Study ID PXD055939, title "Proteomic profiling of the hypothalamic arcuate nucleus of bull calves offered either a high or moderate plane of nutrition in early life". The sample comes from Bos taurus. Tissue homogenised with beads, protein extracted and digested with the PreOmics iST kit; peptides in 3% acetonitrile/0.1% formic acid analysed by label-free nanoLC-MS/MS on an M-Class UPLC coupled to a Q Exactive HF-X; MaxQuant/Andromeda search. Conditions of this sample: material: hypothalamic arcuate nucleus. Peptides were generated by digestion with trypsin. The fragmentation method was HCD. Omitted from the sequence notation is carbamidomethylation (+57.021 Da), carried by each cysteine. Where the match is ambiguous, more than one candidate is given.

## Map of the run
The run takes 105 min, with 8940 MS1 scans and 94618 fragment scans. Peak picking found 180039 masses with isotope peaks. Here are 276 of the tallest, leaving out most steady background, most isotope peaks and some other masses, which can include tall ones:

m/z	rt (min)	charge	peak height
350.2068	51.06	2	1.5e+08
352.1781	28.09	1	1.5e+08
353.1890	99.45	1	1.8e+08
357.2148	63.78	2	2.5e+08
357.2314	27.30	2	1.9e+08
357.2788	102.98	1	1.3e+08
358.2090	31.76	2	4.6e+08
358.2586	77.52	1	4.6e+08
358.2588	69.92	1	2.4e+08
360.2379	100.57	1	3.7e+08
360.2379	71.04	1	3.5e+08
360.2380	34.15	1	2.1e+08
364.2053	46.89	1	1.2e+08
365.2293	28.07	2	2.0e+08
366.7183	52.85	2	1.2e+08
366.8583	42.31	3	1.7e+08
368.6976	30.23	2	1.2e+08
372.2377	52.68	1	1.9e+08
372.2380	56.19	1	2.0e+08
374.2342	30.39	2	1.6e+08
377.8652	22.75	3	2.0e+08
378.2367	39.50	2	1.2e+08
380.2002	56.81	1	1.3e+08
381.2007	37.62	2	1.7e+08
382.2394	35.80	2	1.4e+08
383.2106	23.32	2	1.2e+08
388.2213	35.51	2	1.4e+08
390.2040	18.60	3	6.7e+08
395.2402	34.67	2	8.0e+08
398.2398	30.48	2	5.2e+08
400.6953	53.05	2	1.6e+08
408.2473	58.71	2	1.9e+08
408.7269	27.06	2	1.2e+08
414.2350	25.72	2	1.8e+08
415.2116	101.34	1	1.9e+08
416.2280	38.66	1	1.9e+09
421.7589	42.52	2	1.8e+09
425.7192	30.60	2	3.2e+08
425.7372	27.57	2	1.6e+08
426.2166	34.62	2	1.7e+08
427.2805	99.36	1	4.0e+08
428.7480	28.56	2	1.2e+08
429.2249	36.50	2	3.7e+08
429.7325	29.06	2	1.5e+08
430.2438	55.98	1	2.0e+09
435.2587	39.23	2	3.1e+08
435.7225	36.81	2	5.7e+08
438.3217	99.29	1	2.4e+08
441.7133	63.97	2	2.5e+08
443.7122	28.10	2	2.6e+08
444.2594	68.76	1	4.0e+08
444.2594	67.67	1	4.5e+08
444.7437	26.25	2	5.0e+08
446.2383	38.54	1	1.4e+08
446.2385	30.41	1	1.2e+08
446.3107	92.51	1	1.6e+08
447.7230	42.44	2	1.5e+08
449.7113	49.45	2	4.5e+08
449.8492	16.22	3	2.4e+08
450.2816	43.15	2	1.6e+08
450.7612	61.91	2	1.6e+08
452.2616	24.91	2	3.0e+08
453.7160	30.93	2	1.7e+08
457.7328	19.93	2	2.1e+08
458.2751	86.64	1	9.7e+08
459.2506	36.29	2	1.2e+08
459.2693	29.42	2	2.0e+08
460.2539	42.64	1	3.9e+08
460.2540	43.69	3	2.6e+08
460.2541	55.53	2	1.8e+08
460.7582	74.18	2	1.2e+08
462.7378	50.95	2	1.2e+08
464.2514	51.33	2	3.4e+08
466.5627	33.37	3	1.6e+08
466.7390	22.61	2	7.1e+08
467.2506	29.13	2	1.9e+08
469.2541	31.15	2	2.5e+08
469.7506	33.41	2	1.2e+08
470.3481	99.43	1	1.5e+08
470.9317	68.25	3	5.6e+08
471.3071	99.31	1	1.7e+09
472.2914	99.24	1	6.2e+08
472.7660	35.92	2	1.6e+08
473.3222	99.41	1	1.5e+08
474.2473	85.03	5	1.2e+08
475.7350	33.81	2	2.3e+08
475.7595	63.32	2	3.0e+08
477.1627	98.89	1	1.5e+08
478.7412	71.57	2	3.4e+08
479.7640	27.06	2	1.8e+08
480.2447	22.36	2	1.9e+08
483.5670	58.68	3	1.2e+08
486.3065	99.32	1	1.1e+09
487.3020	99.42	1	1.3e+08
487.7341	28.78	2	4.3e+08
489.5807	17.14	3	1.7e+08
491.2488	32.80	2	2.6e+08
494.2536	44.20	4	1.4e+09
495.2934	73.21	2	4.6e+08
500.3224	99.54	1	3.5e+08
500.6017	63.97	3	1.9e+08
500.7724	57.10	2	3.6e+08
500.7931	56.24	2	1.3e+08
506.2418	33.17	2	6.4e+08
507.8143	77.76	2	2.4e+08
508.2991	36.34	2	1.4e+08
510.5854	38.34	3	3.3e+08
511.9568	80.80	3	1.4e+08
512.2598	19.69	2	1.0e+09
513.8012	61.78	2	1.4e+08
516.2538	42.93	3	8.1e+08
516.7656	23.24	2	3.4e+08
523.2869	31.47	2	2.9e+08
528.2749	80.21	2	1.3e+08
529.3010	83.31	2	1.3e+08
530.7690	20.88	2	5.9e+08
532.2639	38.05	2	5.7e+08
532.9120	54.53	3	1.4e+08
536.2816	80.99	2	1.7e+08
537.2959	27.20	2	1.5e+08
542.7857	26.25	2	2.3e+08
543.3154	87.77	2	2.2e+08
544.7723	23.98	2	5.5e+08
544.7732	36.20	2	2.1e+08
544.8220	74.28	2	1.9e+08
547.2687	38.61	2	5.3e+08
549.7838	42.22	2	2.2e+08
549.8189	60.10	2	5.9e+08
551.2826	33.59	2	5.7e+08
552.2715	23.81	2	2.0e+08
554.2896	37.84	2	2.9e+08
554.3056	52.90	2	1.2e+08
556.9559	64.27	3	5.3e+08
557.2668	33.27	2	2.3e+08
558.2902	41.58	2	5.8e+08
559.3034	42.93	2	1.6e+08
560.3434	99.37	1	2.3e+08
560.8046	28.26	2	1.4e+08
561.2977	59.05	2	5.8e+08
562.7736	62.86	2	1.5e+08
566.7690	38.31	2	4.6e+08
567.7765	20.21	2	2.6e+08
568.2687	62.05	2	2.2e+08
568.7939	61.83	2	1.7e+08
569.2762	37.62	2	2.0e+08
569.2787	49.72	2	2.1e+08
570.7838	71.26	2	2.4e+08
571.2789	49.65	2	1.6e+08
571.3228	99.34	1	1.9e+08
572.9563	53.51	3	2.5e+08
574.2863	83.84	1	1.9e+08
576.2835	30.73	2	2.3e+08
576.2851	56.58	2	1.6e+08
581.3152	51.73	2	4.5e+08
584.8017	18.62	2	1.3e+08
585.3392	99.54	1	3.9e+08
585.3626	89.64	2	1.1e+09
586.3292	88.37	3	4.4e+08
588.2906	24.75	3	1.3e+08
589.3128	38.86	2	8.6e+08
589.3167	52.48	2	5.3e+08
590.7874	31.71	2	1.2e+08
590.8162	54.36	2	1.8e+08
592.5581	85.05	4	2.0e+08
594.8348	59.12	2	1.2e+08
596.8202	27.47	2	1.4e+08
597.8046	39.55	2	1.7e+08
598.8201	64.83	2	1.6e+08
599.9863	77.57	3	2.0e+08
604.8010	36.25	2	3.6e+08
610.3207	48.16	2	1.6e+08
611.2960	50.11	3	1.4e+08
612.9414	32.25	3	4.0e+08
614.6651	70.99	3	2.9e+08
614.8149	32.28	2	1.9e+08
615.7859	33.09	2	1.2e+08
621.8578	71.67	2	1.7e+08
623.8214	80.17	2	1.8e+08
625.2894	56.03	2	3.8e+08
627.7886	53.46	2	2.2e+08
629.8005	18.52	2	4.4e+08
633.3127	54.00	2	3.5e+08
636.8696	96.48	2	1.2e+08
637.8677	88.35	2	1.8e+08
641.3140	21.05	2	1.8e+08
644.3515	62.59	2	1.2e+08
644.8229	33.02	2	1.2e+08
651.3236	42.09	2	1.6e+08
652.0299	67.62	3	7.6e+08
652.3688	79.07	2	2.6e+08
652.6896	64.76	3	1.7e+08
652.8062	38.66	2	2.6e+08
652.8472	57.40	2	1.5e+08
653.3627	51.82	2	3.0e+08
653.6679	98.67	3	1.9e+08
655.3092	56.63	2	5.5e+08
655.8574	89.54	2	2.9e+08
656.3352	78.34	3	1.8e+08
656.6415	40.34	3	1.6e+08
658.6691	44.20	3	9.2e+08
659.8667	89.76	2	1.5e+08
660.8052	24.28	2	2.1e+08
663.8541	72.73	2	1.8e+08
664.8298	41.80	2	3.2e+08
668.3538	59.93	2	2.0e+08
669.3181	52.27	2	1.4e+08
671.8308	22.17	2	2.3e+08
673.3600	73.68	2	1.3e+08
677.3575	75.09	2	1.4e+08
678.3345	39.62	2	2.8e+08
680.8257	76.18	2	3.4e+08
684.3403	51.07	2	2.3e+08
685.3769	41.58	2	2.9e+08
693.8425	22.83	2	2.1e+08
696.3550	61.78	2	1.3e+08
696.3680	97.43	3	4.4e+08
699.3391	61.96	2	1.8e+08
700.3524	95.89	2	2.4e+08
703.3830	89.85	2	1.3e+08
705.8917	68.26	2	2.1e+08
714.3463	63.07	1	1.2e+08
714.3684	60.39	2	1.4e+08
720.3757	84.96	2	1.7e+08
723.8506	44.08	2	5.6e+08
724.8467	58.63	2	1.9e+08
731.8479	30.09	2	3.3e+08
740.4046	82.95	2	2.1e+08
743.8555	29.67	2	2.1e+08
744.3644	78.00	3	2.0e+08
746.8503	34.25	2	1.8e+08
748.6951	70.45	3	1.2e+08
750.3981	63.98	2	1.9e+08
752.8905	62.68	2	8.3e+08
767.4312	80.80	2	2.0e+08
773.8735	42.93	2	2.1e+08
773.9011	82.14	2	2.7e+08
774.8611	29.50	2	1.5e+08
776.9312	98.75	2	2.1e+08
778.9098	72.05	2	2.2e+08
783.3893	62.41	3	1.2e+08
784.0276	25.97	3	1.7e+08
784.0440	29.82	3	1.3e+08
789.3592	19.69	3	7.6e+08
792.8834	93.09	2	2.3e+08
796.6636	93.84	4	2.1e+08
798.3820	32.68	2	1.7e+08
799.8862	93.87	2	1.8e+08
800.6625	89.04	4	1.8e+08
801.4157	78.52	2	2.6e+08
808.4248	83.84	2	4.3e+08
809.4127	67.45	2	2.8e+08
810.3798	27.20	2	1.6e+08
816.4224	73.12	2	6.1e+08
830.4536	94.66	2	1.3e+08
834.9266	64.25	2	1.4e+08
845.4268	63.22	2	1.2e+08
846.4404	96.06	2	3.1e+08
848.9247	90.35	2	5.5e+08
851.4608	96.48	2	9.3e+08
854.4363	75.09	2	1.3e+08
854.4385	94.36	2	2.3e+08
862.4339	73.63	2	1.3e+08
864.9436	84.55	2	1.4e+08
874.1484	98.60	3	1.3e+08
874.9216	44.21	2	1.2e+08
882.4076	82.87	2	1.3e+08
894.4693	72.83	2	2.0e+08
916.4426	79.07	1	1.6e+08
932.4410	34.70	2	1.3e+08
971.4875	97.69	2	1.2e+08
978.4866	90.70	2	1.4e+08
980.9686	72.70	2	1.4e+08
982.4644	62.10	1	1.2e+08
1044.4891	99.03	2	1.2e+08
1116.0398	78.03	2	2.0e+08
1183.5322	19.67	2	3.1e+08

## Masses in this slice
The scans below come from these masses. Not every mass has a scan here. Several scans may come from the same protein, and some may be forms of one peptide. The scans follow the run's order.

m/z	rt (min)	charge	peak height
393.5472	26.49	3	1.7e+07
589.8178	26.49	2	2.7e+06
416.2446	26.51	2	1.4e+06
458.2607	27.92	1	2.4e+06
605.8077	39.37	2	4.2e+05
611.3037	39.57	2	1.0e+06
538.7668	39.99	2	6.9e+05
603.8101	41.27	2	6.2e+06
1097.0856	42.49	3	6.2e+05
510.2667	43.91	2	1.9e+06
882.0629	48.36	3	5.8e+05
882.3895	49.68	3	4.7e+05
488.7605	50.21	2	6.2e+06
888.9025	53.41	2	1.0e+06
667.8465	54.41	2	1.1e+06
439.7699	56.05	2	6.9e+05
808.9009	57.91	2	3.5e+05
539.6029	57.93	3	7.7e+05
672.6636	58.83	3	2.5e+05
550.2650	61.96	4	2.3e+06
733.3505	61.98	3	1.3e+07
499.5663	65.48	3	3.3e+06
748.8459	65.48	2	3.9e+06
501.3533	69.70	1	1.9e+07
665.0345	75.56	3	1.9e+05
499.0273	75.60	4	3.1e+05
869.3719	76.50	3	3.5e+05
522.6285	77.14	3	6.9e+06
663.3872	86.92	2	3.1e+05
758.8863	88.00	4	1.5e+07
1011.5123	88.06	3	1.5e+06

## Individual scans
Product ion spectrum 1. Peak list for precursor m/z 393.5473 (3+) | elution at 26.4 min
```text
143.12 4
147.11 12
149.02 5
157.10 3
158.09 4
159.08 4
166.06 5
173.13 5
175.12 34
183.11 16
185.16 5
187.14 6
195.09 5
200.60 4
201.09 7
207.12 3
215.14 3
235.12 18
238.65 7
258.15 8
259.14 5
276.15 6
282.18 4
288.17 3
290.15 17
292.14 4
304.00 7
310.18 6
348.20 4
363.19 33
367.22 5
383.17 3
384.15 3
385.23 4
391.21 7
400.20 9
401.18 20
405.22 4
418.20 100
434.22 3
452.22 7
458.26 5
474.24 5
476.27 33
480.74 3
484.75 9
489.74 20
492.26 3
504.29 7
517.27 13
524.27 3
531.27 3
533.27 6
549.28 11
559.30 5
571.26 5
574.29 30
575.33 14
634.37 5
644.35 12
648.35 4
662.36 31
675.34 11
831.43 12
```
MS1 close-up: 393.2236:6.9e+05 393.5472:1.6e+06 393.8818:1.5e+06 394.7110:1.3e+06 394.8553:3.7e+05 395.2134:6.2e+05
Likeliest peptide: IPHGVTGVQDR
Confidence in the match: 99%
Runners-up: none found
Protein: Dihydropyrimidinase-related protein 5 (DPYSL5, A8E641)
Identified fragments:
157.10 → internal GV
158.09 → y1-NH3
159.08 → internal TG
175.12 → y1
195.09 → internal HG
200.60 → y3-H2O++
201.09 → y3-NH3++
207.12 → internal PH-CO
235.12 → internal PH
258.15 → internal GVT
259.14 → y4++
290.15 → y2
292.14 → internal PHG
348.20 → b3
391.21 → internal PHGV
400.20 → y3-H2O
401.18 → y3-NH3
405.22 → b4
418.20 → y3
484.75 → y9++
492.26 → internal PHGVT
504.29 → b5
517.27 → y4
524.27 → y10-H2O++
533.27 → y10++
549.28 → internal PHGVTG
574.29 → y5
634.37 → a7
644.35 → b7-H2O
662.36 → b7
675.34 → y6
831.43 → y8

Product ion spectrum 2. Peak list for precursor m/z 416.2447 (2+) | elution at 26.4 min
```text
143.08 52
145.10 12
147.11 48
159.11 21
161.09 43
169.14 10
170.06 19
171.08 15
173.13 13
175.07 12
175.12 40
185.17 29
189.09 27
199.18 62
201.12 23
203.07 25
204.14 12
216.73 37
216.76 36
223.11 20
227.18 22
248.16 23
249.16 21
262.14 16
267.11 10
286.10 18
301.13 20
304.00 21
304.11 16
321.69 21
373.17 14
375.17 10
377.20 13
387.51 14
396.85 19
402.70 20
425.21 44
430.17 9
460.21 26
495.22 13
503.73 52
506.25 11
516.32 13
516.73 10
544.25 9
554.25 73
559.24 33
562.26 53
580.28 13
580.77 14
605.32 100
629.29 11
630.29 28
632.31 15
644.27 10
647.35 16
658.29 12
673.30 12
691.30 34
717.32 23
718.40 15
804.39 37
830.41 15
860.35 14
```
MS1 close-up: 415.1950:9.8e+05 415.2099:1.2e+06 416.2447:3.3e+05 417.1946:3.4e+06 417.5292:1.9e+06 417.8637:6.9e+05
Likeliest peptide: IIVEETK
Confidence in the match: 99%
Runners-up: none found
Protein: Rho guanine nucleotide exchange factor 7 (ARHGEF7, F1MBM9)
Identified fragments:
147.11 → y1
199.18 → a2
227.18 → b2
248.16 → y2
377.20 → y3
506.25 → y4
605.32 → y5
718.40 → y6

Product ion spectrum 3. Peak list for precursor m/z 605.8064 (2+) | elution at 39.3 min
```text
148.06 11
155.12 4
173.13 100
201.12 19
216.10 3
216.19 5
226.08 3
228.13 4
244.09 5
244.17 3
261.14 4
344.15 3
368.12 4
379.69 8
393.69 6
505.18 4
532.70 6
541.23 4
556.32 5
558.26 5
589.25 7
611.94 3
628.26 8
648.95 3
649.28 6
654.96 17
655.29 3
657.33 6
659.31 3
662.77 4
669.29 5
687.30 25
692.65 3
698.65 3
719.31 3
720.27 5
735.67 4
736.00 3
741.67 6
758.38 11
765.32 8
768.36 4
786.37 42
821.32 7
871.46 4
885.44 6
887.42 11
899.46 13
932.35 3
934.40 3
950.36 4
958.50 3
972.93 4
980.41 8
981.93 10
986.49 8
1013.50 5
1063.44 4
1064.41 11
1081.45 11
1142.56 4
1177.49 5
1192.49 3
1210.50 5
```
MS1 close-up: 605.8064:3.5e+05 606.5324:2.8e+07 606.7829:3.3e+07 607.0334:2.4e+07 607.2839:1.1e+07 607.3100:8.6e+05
Likeliest peptide: DPDEVVPVGQR
Confidence in the match: 60%
Runners-up: none found
Protein: Integral membrane protein 2 (ITM2B, F1N026), if the peptide is right
Identified fragments:
556.32 → y5
655.29 → b6
Probably mixed in: TVETRDGQVINETSQHHDDLE, 4+, precursor 606.53. Ions: y1 148.06, b2 201.12, y2 261.14, y5 628.26, y6 765.32, b8 887.42, y8 980.41, b9 986.49, y9 1081.45, y10 1210.50

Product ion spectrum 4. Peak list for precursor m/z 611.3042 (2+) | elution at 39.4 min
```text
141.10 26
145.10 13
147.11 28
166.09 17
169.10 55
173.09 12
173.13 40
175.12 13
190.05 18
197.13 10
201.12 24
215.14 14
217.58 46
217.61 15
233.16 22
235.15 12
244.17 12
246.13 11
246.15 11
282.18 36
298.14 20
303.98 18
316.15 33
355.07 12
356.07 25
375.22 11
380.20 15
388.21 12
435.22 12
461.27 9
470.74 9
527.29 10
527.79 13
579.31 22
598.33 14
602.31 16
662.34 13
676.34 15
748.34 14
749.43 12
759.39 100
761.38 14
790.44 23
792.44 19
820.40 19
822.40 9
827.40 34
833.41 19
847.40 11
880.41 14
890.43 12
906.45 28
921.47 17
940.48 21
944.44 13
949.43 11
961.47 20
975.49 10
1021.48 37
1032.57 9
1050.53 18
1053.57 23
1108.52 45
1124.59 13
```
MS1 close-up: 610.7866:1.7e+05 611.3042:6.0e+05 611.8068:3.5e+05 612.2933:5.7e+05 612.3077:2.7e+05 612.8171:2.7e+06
Likeliest peptide: ISDFPETTSPK
Confidence in the match: 99%
Runners-up: none found
Protein: Kininogen-1 (KNG1, P01044) (or a close relative)
Identified fragments:
147.11 → y1
173.13 → a2
201.12 → b2
244.17 → y2
298.14 → b3-H2O
316.15 → b3
380.20 → y7++
662.34 → y6
759.39 → y7
906.45 → y8
1021.48 → y9
1108.52 → y10

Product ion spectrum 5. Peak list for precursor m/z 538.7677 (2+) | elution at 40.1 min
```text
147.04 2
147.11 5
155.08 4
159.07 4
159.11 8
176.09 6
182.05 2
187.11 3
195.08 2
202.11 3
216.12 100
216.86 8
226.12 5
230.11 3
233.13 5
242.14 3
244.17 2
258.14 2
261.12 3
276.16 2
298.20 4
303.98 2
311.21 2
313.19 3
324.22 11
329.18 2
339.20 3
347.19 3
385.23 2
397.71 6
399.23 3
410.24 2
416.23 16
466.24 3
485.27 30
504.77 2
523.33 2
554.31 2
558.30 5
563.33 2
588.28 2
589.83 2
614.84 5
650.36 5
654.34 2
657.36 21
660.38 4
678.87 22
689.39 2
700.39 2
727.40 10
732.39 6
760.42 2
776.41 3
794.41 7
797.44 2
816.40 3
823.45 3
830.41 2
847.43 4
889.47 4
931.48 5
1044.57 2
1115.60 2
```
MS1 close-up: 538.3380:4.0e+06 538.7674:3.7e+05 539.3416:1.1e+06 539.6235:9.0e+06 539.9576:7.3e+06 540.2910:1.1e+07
Likeliest peptide: TQDPYDLPK
Confidence in the match: 90%
Runners-up: none found
Protein: Multiple epidermal growth factor-like domains protein 10 (MEGF10, F1MET4)
Identified fragments:
147.11 → y1
230.11 → b2
244.17 → y2
732.39 → y6
830.41 → y7-NH3
847.43 → y7

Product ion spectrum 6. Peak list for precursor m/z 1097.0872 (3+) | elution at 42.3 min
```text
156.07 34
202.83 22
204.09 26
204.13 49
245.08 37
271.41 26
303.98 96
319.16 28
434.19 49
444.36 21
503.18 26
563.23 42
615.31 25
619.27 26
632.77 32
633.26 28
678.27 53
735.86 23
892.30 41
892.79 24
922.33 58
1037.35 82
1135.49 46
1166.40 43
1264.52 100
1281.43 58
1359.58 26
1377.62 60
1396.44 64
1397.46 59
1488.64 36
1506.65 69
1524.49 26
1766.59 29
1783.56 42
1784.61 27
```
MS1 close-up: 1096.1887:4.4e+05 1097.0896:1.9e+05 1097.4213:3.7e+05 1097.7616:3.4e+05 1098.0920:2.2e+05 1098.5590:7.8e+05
Likeliest peptide: ELGHPVEEEDELESGDQDDEDDEDEDDGK
Confidence in the match: 99%
Runners-up: none found
Protein: General vesicular transport factor p115 (USO1, P41541)
Identified fragments:
204.13 → y2
245.08 → internal ED
319.16 → y3
434.19 → y4
563.23 → y5
632.77 → b11++
678.27 → y6
892.30 → y16++
922.33 → y8
1037.35 → y9
1135.49 → b10
1166.40 → y10
1264.52 → b11
1281.43 → y11
1359.58 → b12-H2O
1377.62 → b12
1396.44 → y12
1488.64 → b13-H2O
1506.65 → b13
1524.49 → y13
1766.59 → y16-NH3
1783.56 → y16

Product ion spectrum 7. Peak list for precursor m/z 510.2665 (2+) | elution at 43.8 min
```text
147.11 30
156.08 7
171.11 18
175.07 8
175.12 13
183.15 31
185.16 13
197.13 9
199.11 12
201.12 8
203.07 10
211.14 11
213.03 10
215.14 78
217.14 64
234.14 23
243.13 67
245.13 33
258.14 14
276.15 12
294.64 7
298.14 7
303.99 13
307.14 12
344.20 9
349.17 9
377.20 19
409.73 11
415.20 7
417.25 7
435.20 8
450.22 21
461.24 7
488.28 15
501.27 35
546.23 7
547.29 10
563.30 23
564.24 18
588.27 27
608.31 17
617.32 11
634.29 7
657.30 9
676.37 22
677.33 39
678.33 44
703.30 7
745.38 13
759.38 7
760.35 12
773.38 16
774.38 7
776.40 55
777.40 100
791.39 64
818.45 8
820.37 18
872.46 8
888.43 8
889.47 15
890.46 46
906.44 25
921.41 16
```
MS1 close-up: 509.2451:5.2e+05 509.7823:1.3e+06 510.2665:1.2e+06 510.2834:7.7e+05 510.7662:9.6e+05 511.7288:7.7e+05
Likeliest peptide: LEVDITDSK
Confidence in the match: 99%
Runners-up: none found
Protein: General vesicular transport factor p115 (USO1, P41541)
Identified fragments:
147.11 → y1
215.14 → a2
234.14 → y2
243.13 → b2
349.17 → y3
450.22 → y4
563.30 → y5
678.33 → y6
777.40 → y7
888.43 → y8-H2O
906.44 → y8
Probably mixed in: KVDWLTEK, 2+, precursor 509.78. Ions: y2 276.15, y3 377.20, y5 676.37, y6 791.39, y7 890.46

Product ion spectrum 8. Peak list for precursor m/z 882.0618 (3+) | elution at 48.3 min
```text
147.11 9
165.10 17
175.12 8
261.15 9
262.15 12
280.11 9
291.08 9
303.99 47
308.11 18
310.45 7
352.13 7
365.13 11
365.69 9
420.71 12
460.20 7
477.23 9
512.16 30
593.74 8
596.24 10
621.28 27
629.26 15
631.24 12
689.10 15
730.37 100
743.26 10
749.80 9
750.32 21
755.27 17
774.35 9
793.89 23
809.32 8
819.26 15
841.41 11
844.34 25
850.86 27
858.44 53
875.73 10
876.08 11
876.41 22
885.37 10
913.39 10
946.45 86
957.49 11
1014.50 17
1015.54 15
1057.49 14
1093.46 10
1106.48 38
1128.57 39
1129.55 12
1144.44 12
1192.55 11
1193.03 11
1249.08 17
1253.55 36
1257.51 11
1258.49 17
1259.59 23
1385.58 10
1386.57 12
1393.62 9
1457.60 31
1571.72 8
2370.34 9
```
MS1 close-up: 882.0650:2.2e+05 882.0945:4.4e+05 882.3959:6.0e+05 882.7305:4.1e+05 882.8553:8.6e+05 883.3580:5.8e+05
Likeliest peptide: DSQHQGPYTDGAQMNGVQPEEISR
Confidence in the match: 99%
Runners-up: none found
Protein: General vesicular transport factor p115 (USO1, P41541)
Identified fragments:
175.12 → y1
262.15 → y2
365.69 → y6++
420.71 → y7-H2O++
593.74 → b11++
596.24 → b5
629.26 → b12++
730.37 → y6
749.80 → b14-H2O++
750.32 → b7
841.41 → y7-NH3
844.34 → b16++
858.44 → y7
885.37 → b17-NH3++
913.39 → b8
957.49 → y8
1014.50 → y9
1128.57 → y10
1257.51 → b12
1259.59 → y11
1385.58 → b13
Probably mixed in: FCGM[+15.9949]FCPVEGSSENK, 2+, precursor 882.86. Ions: y1 147.11, y2 261.15, b2 308.11, b3 365.13, y4 477.23, b4 512.16, y6 621.28, b6 819.26, y9 946.45, y10 1106.48, y11 1253.55, y13 1457.60

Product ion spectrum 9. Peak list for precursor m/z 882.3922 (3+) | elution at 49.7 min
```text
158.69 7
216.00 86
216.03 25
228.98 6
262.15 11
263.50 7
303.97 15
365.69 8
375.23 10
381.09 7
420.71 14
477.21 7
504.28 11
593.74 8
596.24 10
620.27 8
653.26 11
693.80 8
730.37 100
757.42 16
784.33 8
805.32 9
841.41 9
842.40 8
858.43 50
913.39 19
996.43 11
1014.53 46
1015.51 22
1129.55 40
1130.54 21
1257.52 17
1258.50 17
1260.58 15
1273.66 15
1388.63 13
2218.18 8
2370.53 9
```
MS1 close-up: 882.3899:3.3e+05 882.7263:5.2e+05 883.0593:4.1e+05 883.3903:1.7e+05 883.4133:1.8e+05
Against scan 8, this peptide measures about 0.99 Da heavier. Shared peaks include that scan's b8, b11++, b12, y2, y6, y6++, y7 and y9. Moved by the same mass: that scan's y10 to 1129.55, y11 to 1260.58.
Likeliest peptide: DSQHQGPYTDGAQMN[+0.9840]GVQPEEISR
Confidence in the match: 98%
Runners-up: none found
Protein: General vesicular transport factor p115 (USO1, P41541)
Identified fragments:
262.15 → y2
365.69 → y6++
375.23 → y3
420.71 → y7-H2O++
504.28 → y4
593.74 → b11++
596.24 → b5
653.26 → b6
730.37 → y6
841.41 → y7-NH3
858.43 → y7
913.39 → b8
996.43 → b9-H2O
1014.53 → y9
1129.55 → y10
1257.52 → b12
1260.58 → y11
1388.63 → y12

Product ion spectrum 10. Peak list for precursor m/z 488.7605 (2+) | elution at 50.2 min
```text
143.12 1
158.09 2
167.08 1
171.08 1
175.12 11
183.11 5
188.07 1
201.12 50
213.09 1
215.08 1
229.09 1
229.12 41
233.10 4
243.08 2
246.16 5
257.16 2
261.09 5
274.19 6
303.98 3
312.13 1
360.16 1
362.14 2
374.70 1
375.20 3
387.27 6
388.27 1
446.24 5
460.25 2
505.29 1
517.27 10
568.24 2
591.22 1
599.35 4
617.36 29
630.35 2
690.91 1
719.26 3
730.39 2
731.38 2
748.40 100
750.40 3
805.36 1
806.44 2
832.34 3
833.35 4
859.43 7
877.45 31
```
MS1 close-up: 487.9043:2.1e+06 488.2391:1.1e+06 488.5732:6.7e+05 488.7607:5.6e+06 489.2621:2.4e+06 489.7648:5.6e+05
Likeliest peptide: VEMETLVR
Confidence in the match: 99%
Runners-up: none found
Protein: Dihydropyrimidinase-related protein 5 (DPYSL5, A8E641)
Identified fragments:
158.09 → y1-NH3
175.12 → y1
201.12 → a2
229.12 → b2
233.10 → internal EM-CO
243.08 → internal EM-H2O
257.16 → y2-NH3
261.09 → internal EM
274.19 → y2
360.16 → b3
362.14 → internal MET
374.70 → y6++
387.27 → y3
599.35 → y5-H2O
617.36 → y5
730.39 → y6-H2O
731.38 → y6-NH3
748.40 → y6
859.43 → y7-H2O
877.45 → y7
Probably mixed in: SSHYDELLAAEAR, 3+, precursor 487.90. Ions: y2 246.16, b3 312.13, y3 375.20, y4 446.24, y5 517.27, y6 630.35, b6 719.26, b7 832.34

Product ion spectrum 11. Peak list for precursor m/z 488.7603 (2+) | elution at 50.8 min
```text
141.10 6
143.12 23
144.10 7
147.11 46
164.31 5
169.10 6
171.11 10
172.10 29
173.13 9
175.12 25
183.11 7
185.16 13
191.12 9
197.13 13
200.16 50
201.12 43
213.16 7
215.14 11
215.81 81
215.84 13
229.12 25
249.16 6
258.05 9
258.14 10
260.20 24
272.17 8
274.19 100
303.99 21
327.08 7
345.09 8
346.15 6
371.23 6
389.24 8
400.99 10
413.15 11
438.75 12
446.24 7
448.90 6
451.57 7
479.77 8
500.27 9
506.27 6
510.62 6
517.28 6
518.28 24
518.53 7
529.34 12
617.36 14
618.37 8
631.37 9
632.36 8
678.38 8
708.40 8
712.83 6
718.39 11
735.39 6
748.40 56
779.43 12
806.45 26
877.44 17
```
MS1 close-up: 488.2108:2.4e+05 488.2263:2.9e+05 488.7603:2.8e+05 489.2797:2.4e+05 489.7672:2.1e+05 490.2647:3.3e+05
The same precursor as scan 10. The peaks in common include scan 10's b2, y1, y2, y5, y6 and y7.
Likeliest peptide: VEMETLVR
Confidence in the match: 95%
Runners-up: none found
Protein: Dihydropyrimidinase-related protein 5 (DPYSL5, A8E641)
Identified fragments:
175.12 → y1
201.12 → a2
229.12 → b2
274.19 → y2
617.36 → y5
748.40 → y6
877.44 → y7

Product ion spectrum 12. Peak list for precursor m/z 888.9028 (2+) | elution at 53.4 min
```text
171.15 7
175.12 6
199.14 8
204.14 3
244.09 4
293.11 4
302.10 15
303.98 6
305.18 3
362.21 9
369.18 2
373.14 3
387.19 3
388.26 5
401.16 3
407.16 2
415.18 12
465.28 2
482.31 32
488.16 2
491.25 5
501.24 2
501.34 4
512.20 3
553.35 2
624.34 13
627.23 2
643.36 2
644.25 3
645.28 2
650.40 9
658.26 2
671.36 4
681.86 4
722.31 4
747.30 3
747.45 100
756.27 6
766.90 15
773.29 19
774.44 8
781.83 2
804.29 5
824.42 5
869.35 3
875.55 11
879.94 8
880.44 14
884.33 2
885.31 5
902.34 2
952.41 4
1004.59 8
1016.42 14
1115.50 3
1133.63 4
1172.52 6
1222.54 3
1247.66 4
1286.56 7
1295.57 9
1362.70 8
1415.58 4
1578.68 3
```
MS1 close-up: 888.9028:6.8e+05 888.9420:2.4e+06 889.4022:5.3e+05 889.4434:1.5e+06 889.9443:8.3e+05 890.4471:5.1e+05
Likeliest peptide: VVYENGVFM[+15.9949]CAEGTGK
Confidence in the match: 99%
Runners-up: none found
Protein: Dihydropyrimidinase-related protein 5 (DPYSL5, A8E641)
Identified fragments:
171.15 → a2
199.14 → b2
204.14 → y2
305.18 → y3
362.21 → b3
491.25 → b4
645.28 → b6-NH3
722.31 → y7
869.35 → y8
952.41 → y9-CH4SO
1016.42 → y9
1115.50 → y10
1172.52 → y11
1222.54 → y12-CH4SO
1286.56 → b11
1415.58 → b12
1578.68 → y14

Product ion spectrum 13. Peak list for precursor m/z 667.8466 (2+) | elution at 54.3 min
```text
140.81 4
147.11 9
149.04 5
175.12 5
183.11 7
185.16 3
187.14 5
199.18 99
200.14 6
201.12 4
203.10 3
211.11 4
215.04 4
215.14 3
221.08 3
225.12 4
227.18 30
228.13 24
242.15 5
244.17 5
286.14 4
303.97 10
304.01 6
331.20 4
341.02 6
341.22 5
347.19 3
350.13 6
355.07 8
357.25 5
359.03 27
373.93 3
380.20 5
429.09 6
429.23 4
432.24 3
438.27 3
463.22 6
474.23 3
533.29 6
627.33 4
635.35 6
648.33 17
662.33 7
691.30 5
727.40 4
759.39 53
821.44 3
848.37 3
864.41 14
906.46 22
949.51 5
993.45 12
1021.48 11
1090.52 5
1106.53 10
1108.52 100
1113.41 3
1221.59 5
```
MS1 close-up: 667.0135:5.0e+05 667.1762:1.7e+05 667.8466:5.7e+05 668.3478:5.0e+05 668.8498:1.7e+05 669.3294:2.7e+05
Compared with scan 4, this peptide measures about 113.08 Da heavier. The peaks in common include scan 4's y1, y2, y6, y7, y7++, y8, y9 and y10. Shifted by that mass: scan 4's b3 to 429.23 (b4 here).
Likeliest peptide: LISDFPETTSPK
Confidence in the match: 99%
Runners-up: none found
Protein: Kininogen-1 (KNG1, P01044) (or a close relative)
Identified fragments:
147.11 → y1
183.11 → internal IS-H2O
199.18 → a2
201.12 → internal IS
203.10 → internal TT
227.18 → b2
244.17 → y2
286.14 → internal TSP
331.20 → y3
350.13 → internal SDF
380.20 → y7++
429.23 → b4
432.24 → y4
463.22 → internal ISDF
533.29 → y5
662.33 → y6
759.39 → y7
906.46 → y8
1021.48 → y9
1090.52 → y10-H2O
1108.52 → y10
1221.59 → y11

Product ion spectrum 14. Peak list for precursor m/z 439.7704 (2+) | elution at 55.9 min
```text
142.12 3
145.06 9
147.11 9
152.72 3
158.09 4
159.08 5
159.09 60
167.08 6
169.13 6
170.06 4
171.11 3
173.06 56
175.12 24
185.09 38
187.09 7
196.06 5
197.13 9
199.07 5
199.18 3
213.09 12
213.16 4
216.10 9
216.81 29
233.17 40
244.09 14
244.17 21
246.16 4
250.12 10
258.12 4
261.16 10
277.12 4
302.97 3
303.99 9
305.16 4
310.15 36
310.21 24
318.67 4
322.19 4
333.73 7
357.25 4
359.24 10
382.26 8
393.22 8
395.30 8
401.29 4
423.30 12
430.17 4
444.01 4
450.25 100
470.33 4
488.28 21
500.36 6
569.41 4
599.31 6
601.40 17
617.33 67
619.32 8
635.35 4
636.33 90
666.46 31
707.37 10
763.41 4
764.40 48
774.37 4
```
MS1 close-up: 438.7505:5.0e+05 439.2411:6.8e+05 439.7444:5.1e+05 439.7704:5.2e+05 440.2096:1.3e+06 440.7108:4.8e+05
Likeliest peptide: DPPVLIPK
Confidence in the match: 90%
Runners-up: none found
Protein: Multiple epidermal growth factor-like domains protein 10 (MEGF10, F1MET4)
Identified fragments:
147.11 → y1
185.09 → a2
213.09 → b2
244.17 → y2
333.73 → y6++
357.25 → y3
382.26 → y7++
470.33 → y4
569.41 → y5
666.46 → y6

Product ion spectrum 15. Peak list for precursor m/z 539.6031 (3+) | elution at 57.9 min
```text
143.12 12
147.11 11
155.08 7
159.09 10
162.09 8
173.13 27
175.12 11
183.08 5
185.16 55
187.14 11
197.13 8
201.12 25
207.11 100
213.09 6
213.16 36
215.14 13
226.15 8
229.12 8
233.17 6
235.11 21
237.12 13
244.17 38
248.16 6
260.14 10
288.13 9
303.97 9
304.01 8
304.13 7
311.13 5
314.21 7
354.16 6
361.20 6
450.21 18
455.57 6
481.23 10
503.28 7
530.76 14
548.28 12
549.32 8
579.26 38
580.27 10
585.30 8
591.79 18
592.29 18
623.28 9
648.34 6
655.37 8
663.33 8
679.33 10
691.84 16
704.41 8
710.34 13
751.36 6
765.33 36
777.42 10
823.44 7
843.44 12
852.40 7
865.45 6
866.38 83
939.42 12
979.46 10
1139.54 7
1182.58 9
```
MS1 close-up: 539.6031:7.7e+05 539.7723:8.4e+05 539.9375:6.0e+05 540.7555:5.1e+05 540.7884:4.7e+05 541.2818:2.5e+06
Likeliest peptide: SFSLSGSQIDDHVPK
Confidence in the match: 99%
Runners-up: none found
Protein: Dihydropyrimidinase-related protein 5 (DPYSL5, A8E641)
Identified fragments:
147.11 → y1
207.11 → a2
226.15 → y2-H2O
235.11 → b2
244.17 → y2
304.13 → b3-H2O
548.28 → y10++
591.79 → y11++
592.29 → y11++ isotope
648.34 → y12++
691.84 → y13++
710.34 → y6
823.44 → y7
1182.58 → y11

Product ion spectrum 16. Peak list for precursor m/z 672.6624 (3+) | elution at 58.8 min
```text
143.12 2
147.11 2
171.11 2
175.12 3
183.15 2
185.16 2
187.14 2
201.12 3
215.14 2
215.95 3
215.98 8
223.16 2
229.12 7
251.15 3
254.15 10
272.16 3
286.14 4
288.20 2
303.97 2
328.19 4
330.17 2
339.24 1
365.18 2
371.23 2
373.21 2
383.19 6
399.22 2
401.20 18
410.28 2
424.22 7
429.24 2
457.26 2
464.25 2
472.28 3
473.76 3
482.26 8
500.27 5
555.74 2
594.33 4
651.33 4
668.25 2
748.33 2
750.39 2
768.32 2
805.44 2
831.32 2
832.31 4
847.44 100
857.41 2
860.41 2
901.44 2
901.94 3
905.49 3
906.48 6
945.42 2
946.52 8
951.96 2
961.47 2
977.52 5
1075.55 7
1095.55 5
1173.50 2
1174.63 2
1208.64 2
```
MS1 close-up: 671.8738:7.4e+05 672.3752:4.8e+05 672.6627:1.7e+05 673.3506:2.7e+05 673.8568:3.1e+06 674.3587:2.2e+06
Likeliest peptide: ITEVARM[+15.9949]DNPDTFYSLK
Confidence in the match: 55%
Runners-up: none found
Protein: Kininogen-1 (KNG1, P01044) (or a close relative), if the peptide is right
Identified fragments:
147.11 → y1
187.14 → a2
215.14 → b2
651.33 → precursor-CH4SO+++
901.44 → y15++
901.94 → y15++ isotope
951.96 → y16++

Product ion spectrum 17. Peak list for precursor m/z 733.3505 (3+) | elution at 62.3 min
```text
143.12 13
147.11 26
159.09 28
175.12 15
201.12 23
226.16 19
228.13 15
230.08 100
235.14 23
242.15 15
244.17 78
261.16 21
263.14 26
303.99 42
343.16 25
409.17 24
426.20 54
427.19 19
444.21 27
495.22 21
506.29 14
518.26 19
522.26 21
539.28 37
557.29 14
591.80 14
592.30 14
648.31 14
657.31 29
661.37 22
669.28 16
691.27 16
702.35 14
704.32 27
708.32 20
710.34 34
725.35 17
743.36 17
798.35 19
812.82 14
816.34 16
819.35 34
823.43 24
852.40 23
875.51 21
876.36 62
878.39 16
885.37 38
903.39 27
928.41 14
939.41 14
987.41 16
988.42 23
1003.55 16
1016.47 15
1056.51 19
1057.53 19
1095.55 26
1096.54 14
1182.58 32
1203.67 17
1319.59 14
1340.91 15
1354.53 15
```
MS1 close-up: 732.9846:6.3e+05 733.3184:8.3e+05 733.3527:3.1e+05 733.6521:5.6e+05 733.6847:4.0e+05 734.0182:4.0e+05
Compared with scan 15, this peptide measures about 581.24 Da heavier. The peaks in common include that scan's y1, y2, y6, y7, y11 and y11++. Moved by the same mass: scan 15's b2 to 816.34 (b7 here).
Likeliest peptide: DLHESSFSLSGSQIDDHVPK
Confidence in the match: 99%
Runners-up: none found
Protein: Dihydropyrimidinase-related protein 5 (DPYSL5, A8E641)
Identified fragments:
147.11 → y1
201.12 → a2
226.16 → y2-H2O
244.17 → y2
409.17 → internal SSFS
495.22 → b4
591.80 → y11++
592.30 → y11++ isotope
657.31 → y18+++
669.28 → b6
710.34 → y6
798.35 → b7-H2O
816.34 → b7
823.43 → y7
852.40 → y16++
885.37 → b8-H2O
903.39 → b8
928.41 → b17++
1016.47 → b9
1095.55 → y10
1182.58 → y11
Probably mixed in: DNLTLWTSDM[+15.9949]QGDGEEQNK, 3+, precursor 732.98. Ions: b2 230.08, y2 261.16, b3 343.16, b4 444.21, y4 518.26, y6 704.32, y7 819.35, y8 876.36

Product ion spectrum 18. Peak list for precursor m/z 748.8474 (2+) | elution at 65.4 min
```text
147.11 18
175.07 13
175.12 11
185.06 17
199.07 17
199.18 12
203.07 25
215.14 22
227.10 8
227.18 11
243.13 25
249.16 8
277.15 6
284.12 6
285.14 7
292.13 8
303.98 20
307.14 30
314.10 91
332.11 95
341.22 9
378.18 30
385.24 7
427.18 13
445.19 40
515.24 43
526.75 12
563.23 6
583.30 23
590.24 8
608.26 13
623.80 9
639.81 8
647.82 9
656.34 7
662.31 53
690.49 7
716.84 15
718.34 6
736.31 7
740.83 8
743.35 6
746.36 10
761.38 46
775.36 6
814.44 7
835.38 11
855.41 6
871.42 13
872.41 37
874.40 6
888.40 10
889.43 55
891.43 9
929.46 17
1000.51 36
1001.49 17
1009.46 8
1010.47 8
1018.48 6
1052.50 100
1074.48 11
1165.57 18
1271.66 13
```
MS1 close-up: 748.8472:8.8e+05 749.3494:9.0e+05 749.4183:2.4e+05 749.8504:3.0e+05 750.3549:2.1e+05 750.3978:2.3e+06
Likeliest peptide: DSELYQVFHACK
Confidence in the match: 99%
Runners-up: none found
Protein: Dihydropyrimidinase-related protein 5 (DPYSL5, A8E641)
Identified fragments:
147.11 → y1
175.07 → a2
185.06 → b2-H2O
203.07 → b2
215.14 → internal EL-CO
243.13 → internal EL
249.16 → internal LY-CO
277.15 → internal LY
285.14 → internal FH
292.13 → internal YQ
307.14 → y2
314.10 → b3-H2O
332.11 → b3
378.18 → y3
427.18 → b4-H2O
445.19 → b4
515.24 → y4
526.75 → y8++
583.30 → y9++
590.24 → b5-H2O
608.26 → b5
647.82 → y10++
662.31 → y5
736.31 → b6
761.38 → y6
835.38 → b7
872.41 → y7-NH3
889.43 → y7
1052.50 → y8
1165.57 → y9

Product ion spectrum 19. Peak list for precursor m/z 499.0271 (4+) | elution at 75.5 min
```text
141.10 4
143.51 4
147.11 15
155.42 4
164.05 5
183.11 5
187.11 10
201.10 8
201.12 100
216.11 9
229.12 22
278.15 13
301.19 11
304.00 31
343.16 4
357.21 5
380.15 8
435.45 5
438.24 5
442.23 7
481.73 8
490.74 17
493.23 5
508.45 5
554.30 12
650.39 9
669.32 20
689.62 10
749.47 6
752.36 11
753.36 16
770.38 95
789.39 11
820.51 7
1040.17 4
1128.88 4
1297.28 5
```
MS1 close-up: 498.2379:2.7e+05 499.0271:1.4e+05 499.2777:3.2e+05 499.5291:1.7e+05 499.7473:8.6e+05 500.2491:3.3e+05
Likeliest peptide: GVDRTPYLGDVAVIVHPGK
Confidence in the match: 90%
Runners-up: none found
Protein: Dihydropyrimidinase-related protein 5 (DPYSL5, A8E641)
Identified fragments:
147.11 → y1
187.11 → y2-NH3
301.19 → y3
438.24 → y4
650.39 → y6
749.47 → y7
789.39 → b7
820.51 → y8

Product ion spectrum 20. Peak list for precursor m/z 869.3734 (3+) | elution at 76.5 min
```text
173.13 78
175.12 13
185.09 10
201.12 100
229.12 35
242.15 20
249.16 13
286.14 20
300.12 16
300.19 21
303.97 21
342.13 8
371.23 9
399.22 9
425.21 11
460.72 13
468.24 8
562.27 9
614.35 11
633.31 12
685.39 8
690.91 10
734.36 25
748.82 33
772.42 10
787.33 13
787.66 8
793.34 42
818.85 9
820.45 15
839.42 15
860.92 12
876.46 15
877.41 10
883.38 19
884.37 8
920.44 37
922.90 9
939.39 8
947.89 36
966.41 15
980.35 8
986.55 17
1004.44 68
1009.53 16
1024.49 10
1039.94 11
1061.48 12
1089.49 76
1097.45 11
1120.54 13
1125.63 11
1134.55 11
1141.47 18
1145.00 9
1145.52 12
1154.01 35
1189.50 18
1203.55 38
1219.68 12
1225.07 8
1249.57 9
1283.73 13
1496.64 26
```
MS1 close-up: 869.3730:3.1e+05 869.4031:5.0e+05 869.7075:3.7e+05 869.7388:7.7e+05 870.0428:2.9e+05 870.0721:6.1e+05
Likeliest peptide: VEPSDFSEDSDYDSIWTAHSYR
Confidence in the match: 99%
Runners-up: none found
Protein: Rho guanine nucleotide exchange factor 7 (ARHGEF7, F1MBM9)
Identified fragments:
175.12 → y1
201.12 → a2
229.12 → b2
300.12 → internal PSD
425.21 → y3
460.72 → y7++
562.27 → y4
633.31 → y5
734.36 → y6
748.82 → y12-NH3++
793.34 → y20+++
920.44 → y7
922.90 → y15++
966.41 → y16++
1039.94 → y17++
1097.45 → y18++
1120.54 → y9
1189.50 → y20++
1496.64 → y12-NH3
Probably mixed in: SIVEGIIEEEEEDEEGSESVNKR, 3+, precursor 869.40. Ions: b3 300.19, y8 876.46, y10 1134.55, y11 1249.57

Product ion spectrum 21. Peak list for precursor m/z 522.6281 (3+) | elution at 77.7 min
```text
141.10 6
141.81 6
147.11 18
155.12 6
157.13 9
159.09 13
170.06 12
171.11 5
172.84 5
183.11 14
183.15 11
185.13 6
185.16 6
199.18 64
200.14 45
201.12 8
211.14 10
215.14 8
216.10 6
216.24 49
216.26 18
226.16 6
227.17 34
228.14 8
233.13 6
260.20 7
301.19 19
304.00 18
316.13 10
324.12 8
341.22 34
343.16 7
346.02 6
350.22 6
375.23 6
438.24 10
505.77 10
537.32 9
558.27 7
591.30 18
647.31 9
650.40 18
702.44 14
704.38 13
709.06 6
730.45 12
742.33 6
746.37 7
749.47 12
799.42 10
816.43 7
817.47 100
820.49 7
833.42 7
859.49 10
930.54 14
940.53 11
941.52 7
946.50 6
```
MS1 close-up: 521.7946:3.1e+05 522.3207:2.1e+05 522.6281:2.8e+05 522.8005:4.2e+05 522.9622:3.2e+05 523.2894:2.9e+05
Compared with scan 19, the neutral mass is about 427.22 Da lighter. Recurring here: scan 19's y1, y3, y4, y6 and y7.
Likeliest peptide: TPYLGDVAVIVHPGK
Confidence in the match: 90%
Runners-up: none found
Protein: Dihydropyrimidinase-related protein 5 (DPYSL5, A8E641)
Identified fragments:
147.11 → y1
171.11 → a2
301.19 → y3
438.24 → y4
537.32 → y5
647.31 → b6
650.40 → y6
746.37 → b7
749.47 → y7

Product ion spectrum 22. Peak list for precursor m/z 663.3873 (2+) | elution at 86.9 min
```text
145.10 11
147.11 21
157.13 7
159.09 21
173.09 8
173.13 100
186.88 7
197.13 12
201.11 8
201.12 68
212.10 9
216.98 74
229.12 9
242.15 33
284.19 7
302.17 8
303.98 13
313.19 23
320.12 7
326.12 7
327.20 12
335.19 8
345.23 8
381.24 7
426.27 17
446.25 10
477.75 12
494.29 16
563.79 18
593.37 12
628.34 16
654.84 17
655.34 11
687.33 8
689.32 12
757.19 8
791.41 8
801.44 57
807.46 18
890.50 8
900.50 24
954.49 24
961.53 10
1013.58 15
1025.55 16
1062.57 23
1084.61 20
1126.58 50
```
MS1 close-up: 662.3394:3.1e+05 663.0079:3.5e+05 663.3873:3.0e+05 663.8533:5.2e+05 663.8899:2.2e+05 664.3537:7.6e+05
Likeliest peptide: AAVAIVPLLSEDK
Confidence in the match: 90%
Runners-up: none found
Protein: ZC3H11A protein (ZC3H11A, A5PKI2)
Identified fragments:
147.11 → y1
242.15 → b3
284.19 → internal VAI
313.19 → b4
426.27 → b5
801.44 → y7
900.50 → y8
1013.58 → y9
1084.61 → y10
Probably mixed in: TVTAM[+15.9949]DVVYALK, 2+, precursor 663.85. Ions: b2 201.12, b3 302.17, y4 494.29, y7 807.46, y8 954.49, y10 1126.58

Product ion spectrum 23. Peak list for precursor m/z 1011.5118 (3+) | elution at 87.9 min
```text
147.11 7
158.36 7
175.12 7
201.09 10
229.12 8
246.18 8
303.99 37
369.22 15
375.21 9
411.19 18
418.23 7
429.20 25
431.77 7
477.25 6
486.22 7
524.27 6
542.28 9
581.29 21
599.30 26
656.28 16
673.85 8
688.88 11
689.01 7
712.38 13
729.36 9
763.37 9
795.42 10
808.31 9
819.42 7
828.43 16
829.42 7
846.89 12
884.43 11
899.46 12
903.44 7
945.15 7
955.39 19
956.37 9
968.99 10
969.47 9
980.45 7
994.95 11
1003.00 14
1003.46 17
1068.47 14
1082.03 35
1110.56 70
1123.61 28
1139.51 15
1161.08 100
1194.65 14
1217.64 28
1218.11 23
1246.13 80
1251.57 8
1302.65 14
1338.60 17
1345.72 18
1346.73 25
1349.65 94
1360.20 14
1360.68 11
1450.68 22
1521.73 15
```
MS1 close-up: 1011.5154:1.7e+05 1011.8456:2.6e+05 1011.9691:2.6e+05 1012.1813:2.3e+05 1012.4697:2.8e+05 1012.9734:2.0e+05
Likeliest peptide: EALDLGITGPEGIEISRPEELEAEATHR
Confidence in the match: 90%
Runners-up: none found
Protein: Dihydropyrimidinase-related protein 5 (DPYSL5, A8E641)
Identified fragments:
175.12 → y1
201.09 → b2
229.12 → internal LD
411.19 → b4-H2O
429.20 → b4
524.27 → b5-H2O
542.28 → b5
581.29 → b6-H2O
599.30 → b6
712.38 → b7
795.42 → b8-H2O
819.42 → y14++
968.99 → y17++
1082.03 → y19++
1110.56 → b21++
1161.08 → y21++
1217.64 → y22++
1246.13 → y23++
1302.65 → y24++
1360.20 → y25++
Probably mixed in: VGQGCATPLALFCDDGDVK, 2+, precursor 1011.97. Ions: y1 147.11, b9 884.43, y8 955.39, y9 1068.47, y10 1139.51, y12 1349.65, y13 1450.68, y14 1521.73

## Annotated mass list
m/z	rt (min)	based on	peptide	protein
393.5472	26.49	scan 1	IPHGVTGVQDR	DPYSL5
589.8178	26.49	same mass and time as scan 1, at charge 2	IPHGVTGVQDR	DPYSL5
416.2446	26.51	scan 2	IIVEETK	ARHGEF7
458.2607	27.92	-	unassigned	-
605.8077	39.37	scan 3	DPDEVVPVGQR (uncertain)	ITM2B, if the peptide is right
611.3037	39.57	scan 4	ISDFPETTSPK	KNG1 (or a close relative)
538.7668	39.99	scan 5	TQDPYDLPK	MEGF10
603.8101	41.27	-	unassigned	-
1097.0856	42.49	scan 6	ELGHPVEEEDELESGDQDDEDDEDEDDGK	USO1
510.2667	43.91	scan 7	LEVDITDSK	USO1
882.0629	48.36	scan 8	DSQHQGPYTDGAQMNGVQPEEISR	USO1
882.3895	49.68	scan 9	DSQHQGPYTDGAQMN[+0.9840]GVQPEEISR	USO1
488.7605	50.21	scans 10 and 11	VEMETLVR	DPYSL5
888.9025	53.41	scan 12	VVYENGVFM[+15.9949]CAEGTGK	DPYSL5
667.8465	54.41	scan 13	LISDFPETTSPK	KNG1 (or a close relative)
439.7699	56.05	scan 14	DPPVLIPK	MEGF10
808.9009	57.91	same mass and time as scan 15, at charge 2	SFSLSGSQIDDHVPK	DPYSL5
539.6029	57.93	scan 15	SFSLSGSQIDDHVPK	DPYSL5
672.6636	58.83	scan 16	ITEVARM[+15.9949]DNPDTFYSLK (uncertain)	KNG1 (or a close relative), if the peptide is right
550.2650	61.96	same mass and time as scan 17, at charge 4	DLHESSFSLSGSQIDDHVPK	DPYSL5
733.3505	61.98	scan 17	DLHESSFSLSGSQIDDHVPK	DPYSL5
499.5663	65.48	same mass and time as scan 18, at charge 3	DSELYQVFHACK	DPYSL5
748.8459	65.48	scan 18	DSELYQVFHACK	DPYSL5
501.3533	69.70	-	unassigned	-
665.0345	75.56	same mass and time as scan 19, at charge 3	GVDRTPYLGDVAVIVHPGK	DPYSL5
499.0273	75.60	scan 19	GVDRTPYLGDVAVIVHPGK	DPYSL5
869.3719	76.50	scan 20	VEPSDFSEDSDYDSIWTAHSYR	ARHGEF7
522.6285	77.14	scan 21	TPYLGDVAVIVHPGK	DPYSL5
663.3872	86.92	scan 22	AAVAIVPLLSEDK	ZC3H11A
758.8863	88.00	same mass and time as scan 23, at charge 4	EALDLGITGPEGIEISRPEELEAEATHR	DPYSL5
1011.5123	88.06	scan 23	EALDLGITGPEGIEISRPEELEAEATHR	DPYSL5

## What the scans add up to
- Scans 1, 10, 11, 12, 15, 17, 18, 19, 21 and 23: 9 peptides of Dihydropyrimidinase-related protein 5 (DPYSL5, A8E641). These scans cover residues 143-150, 171-182, 204-231, 344-354, 445-460, 486-504 and 527-546 of its 564 residues.
- Scans 2 and 20: 2 peptides of Rho guanine nucleotide exchange factor 7 (ARHGEF7, F1MBM9). These scans cover residues 744-765 and 788-794 of its 862 residues.
- Scans 4 and 13: 2 peptides of Kininogen-1 (KNG1, P01044). These scans cover residues 579-590 of its 621 residues. Each could also come from a close relative. Scan 16 may belong here too.
- Scans 5 and 14: 2 peptides of Multiple epidermal growth factor-like domains protein 10 (MEGF10, F1MET4). These scans cover residues 1059-1066 and 1119-1127 of its 1162 residues.
- Scans 6, 7, 8 and 9: 3 peptides of General vesicular transport factor p115 (USO1, P41541). These scans cover residues 711-734, 894-902 and 928-956 of its 961 residues.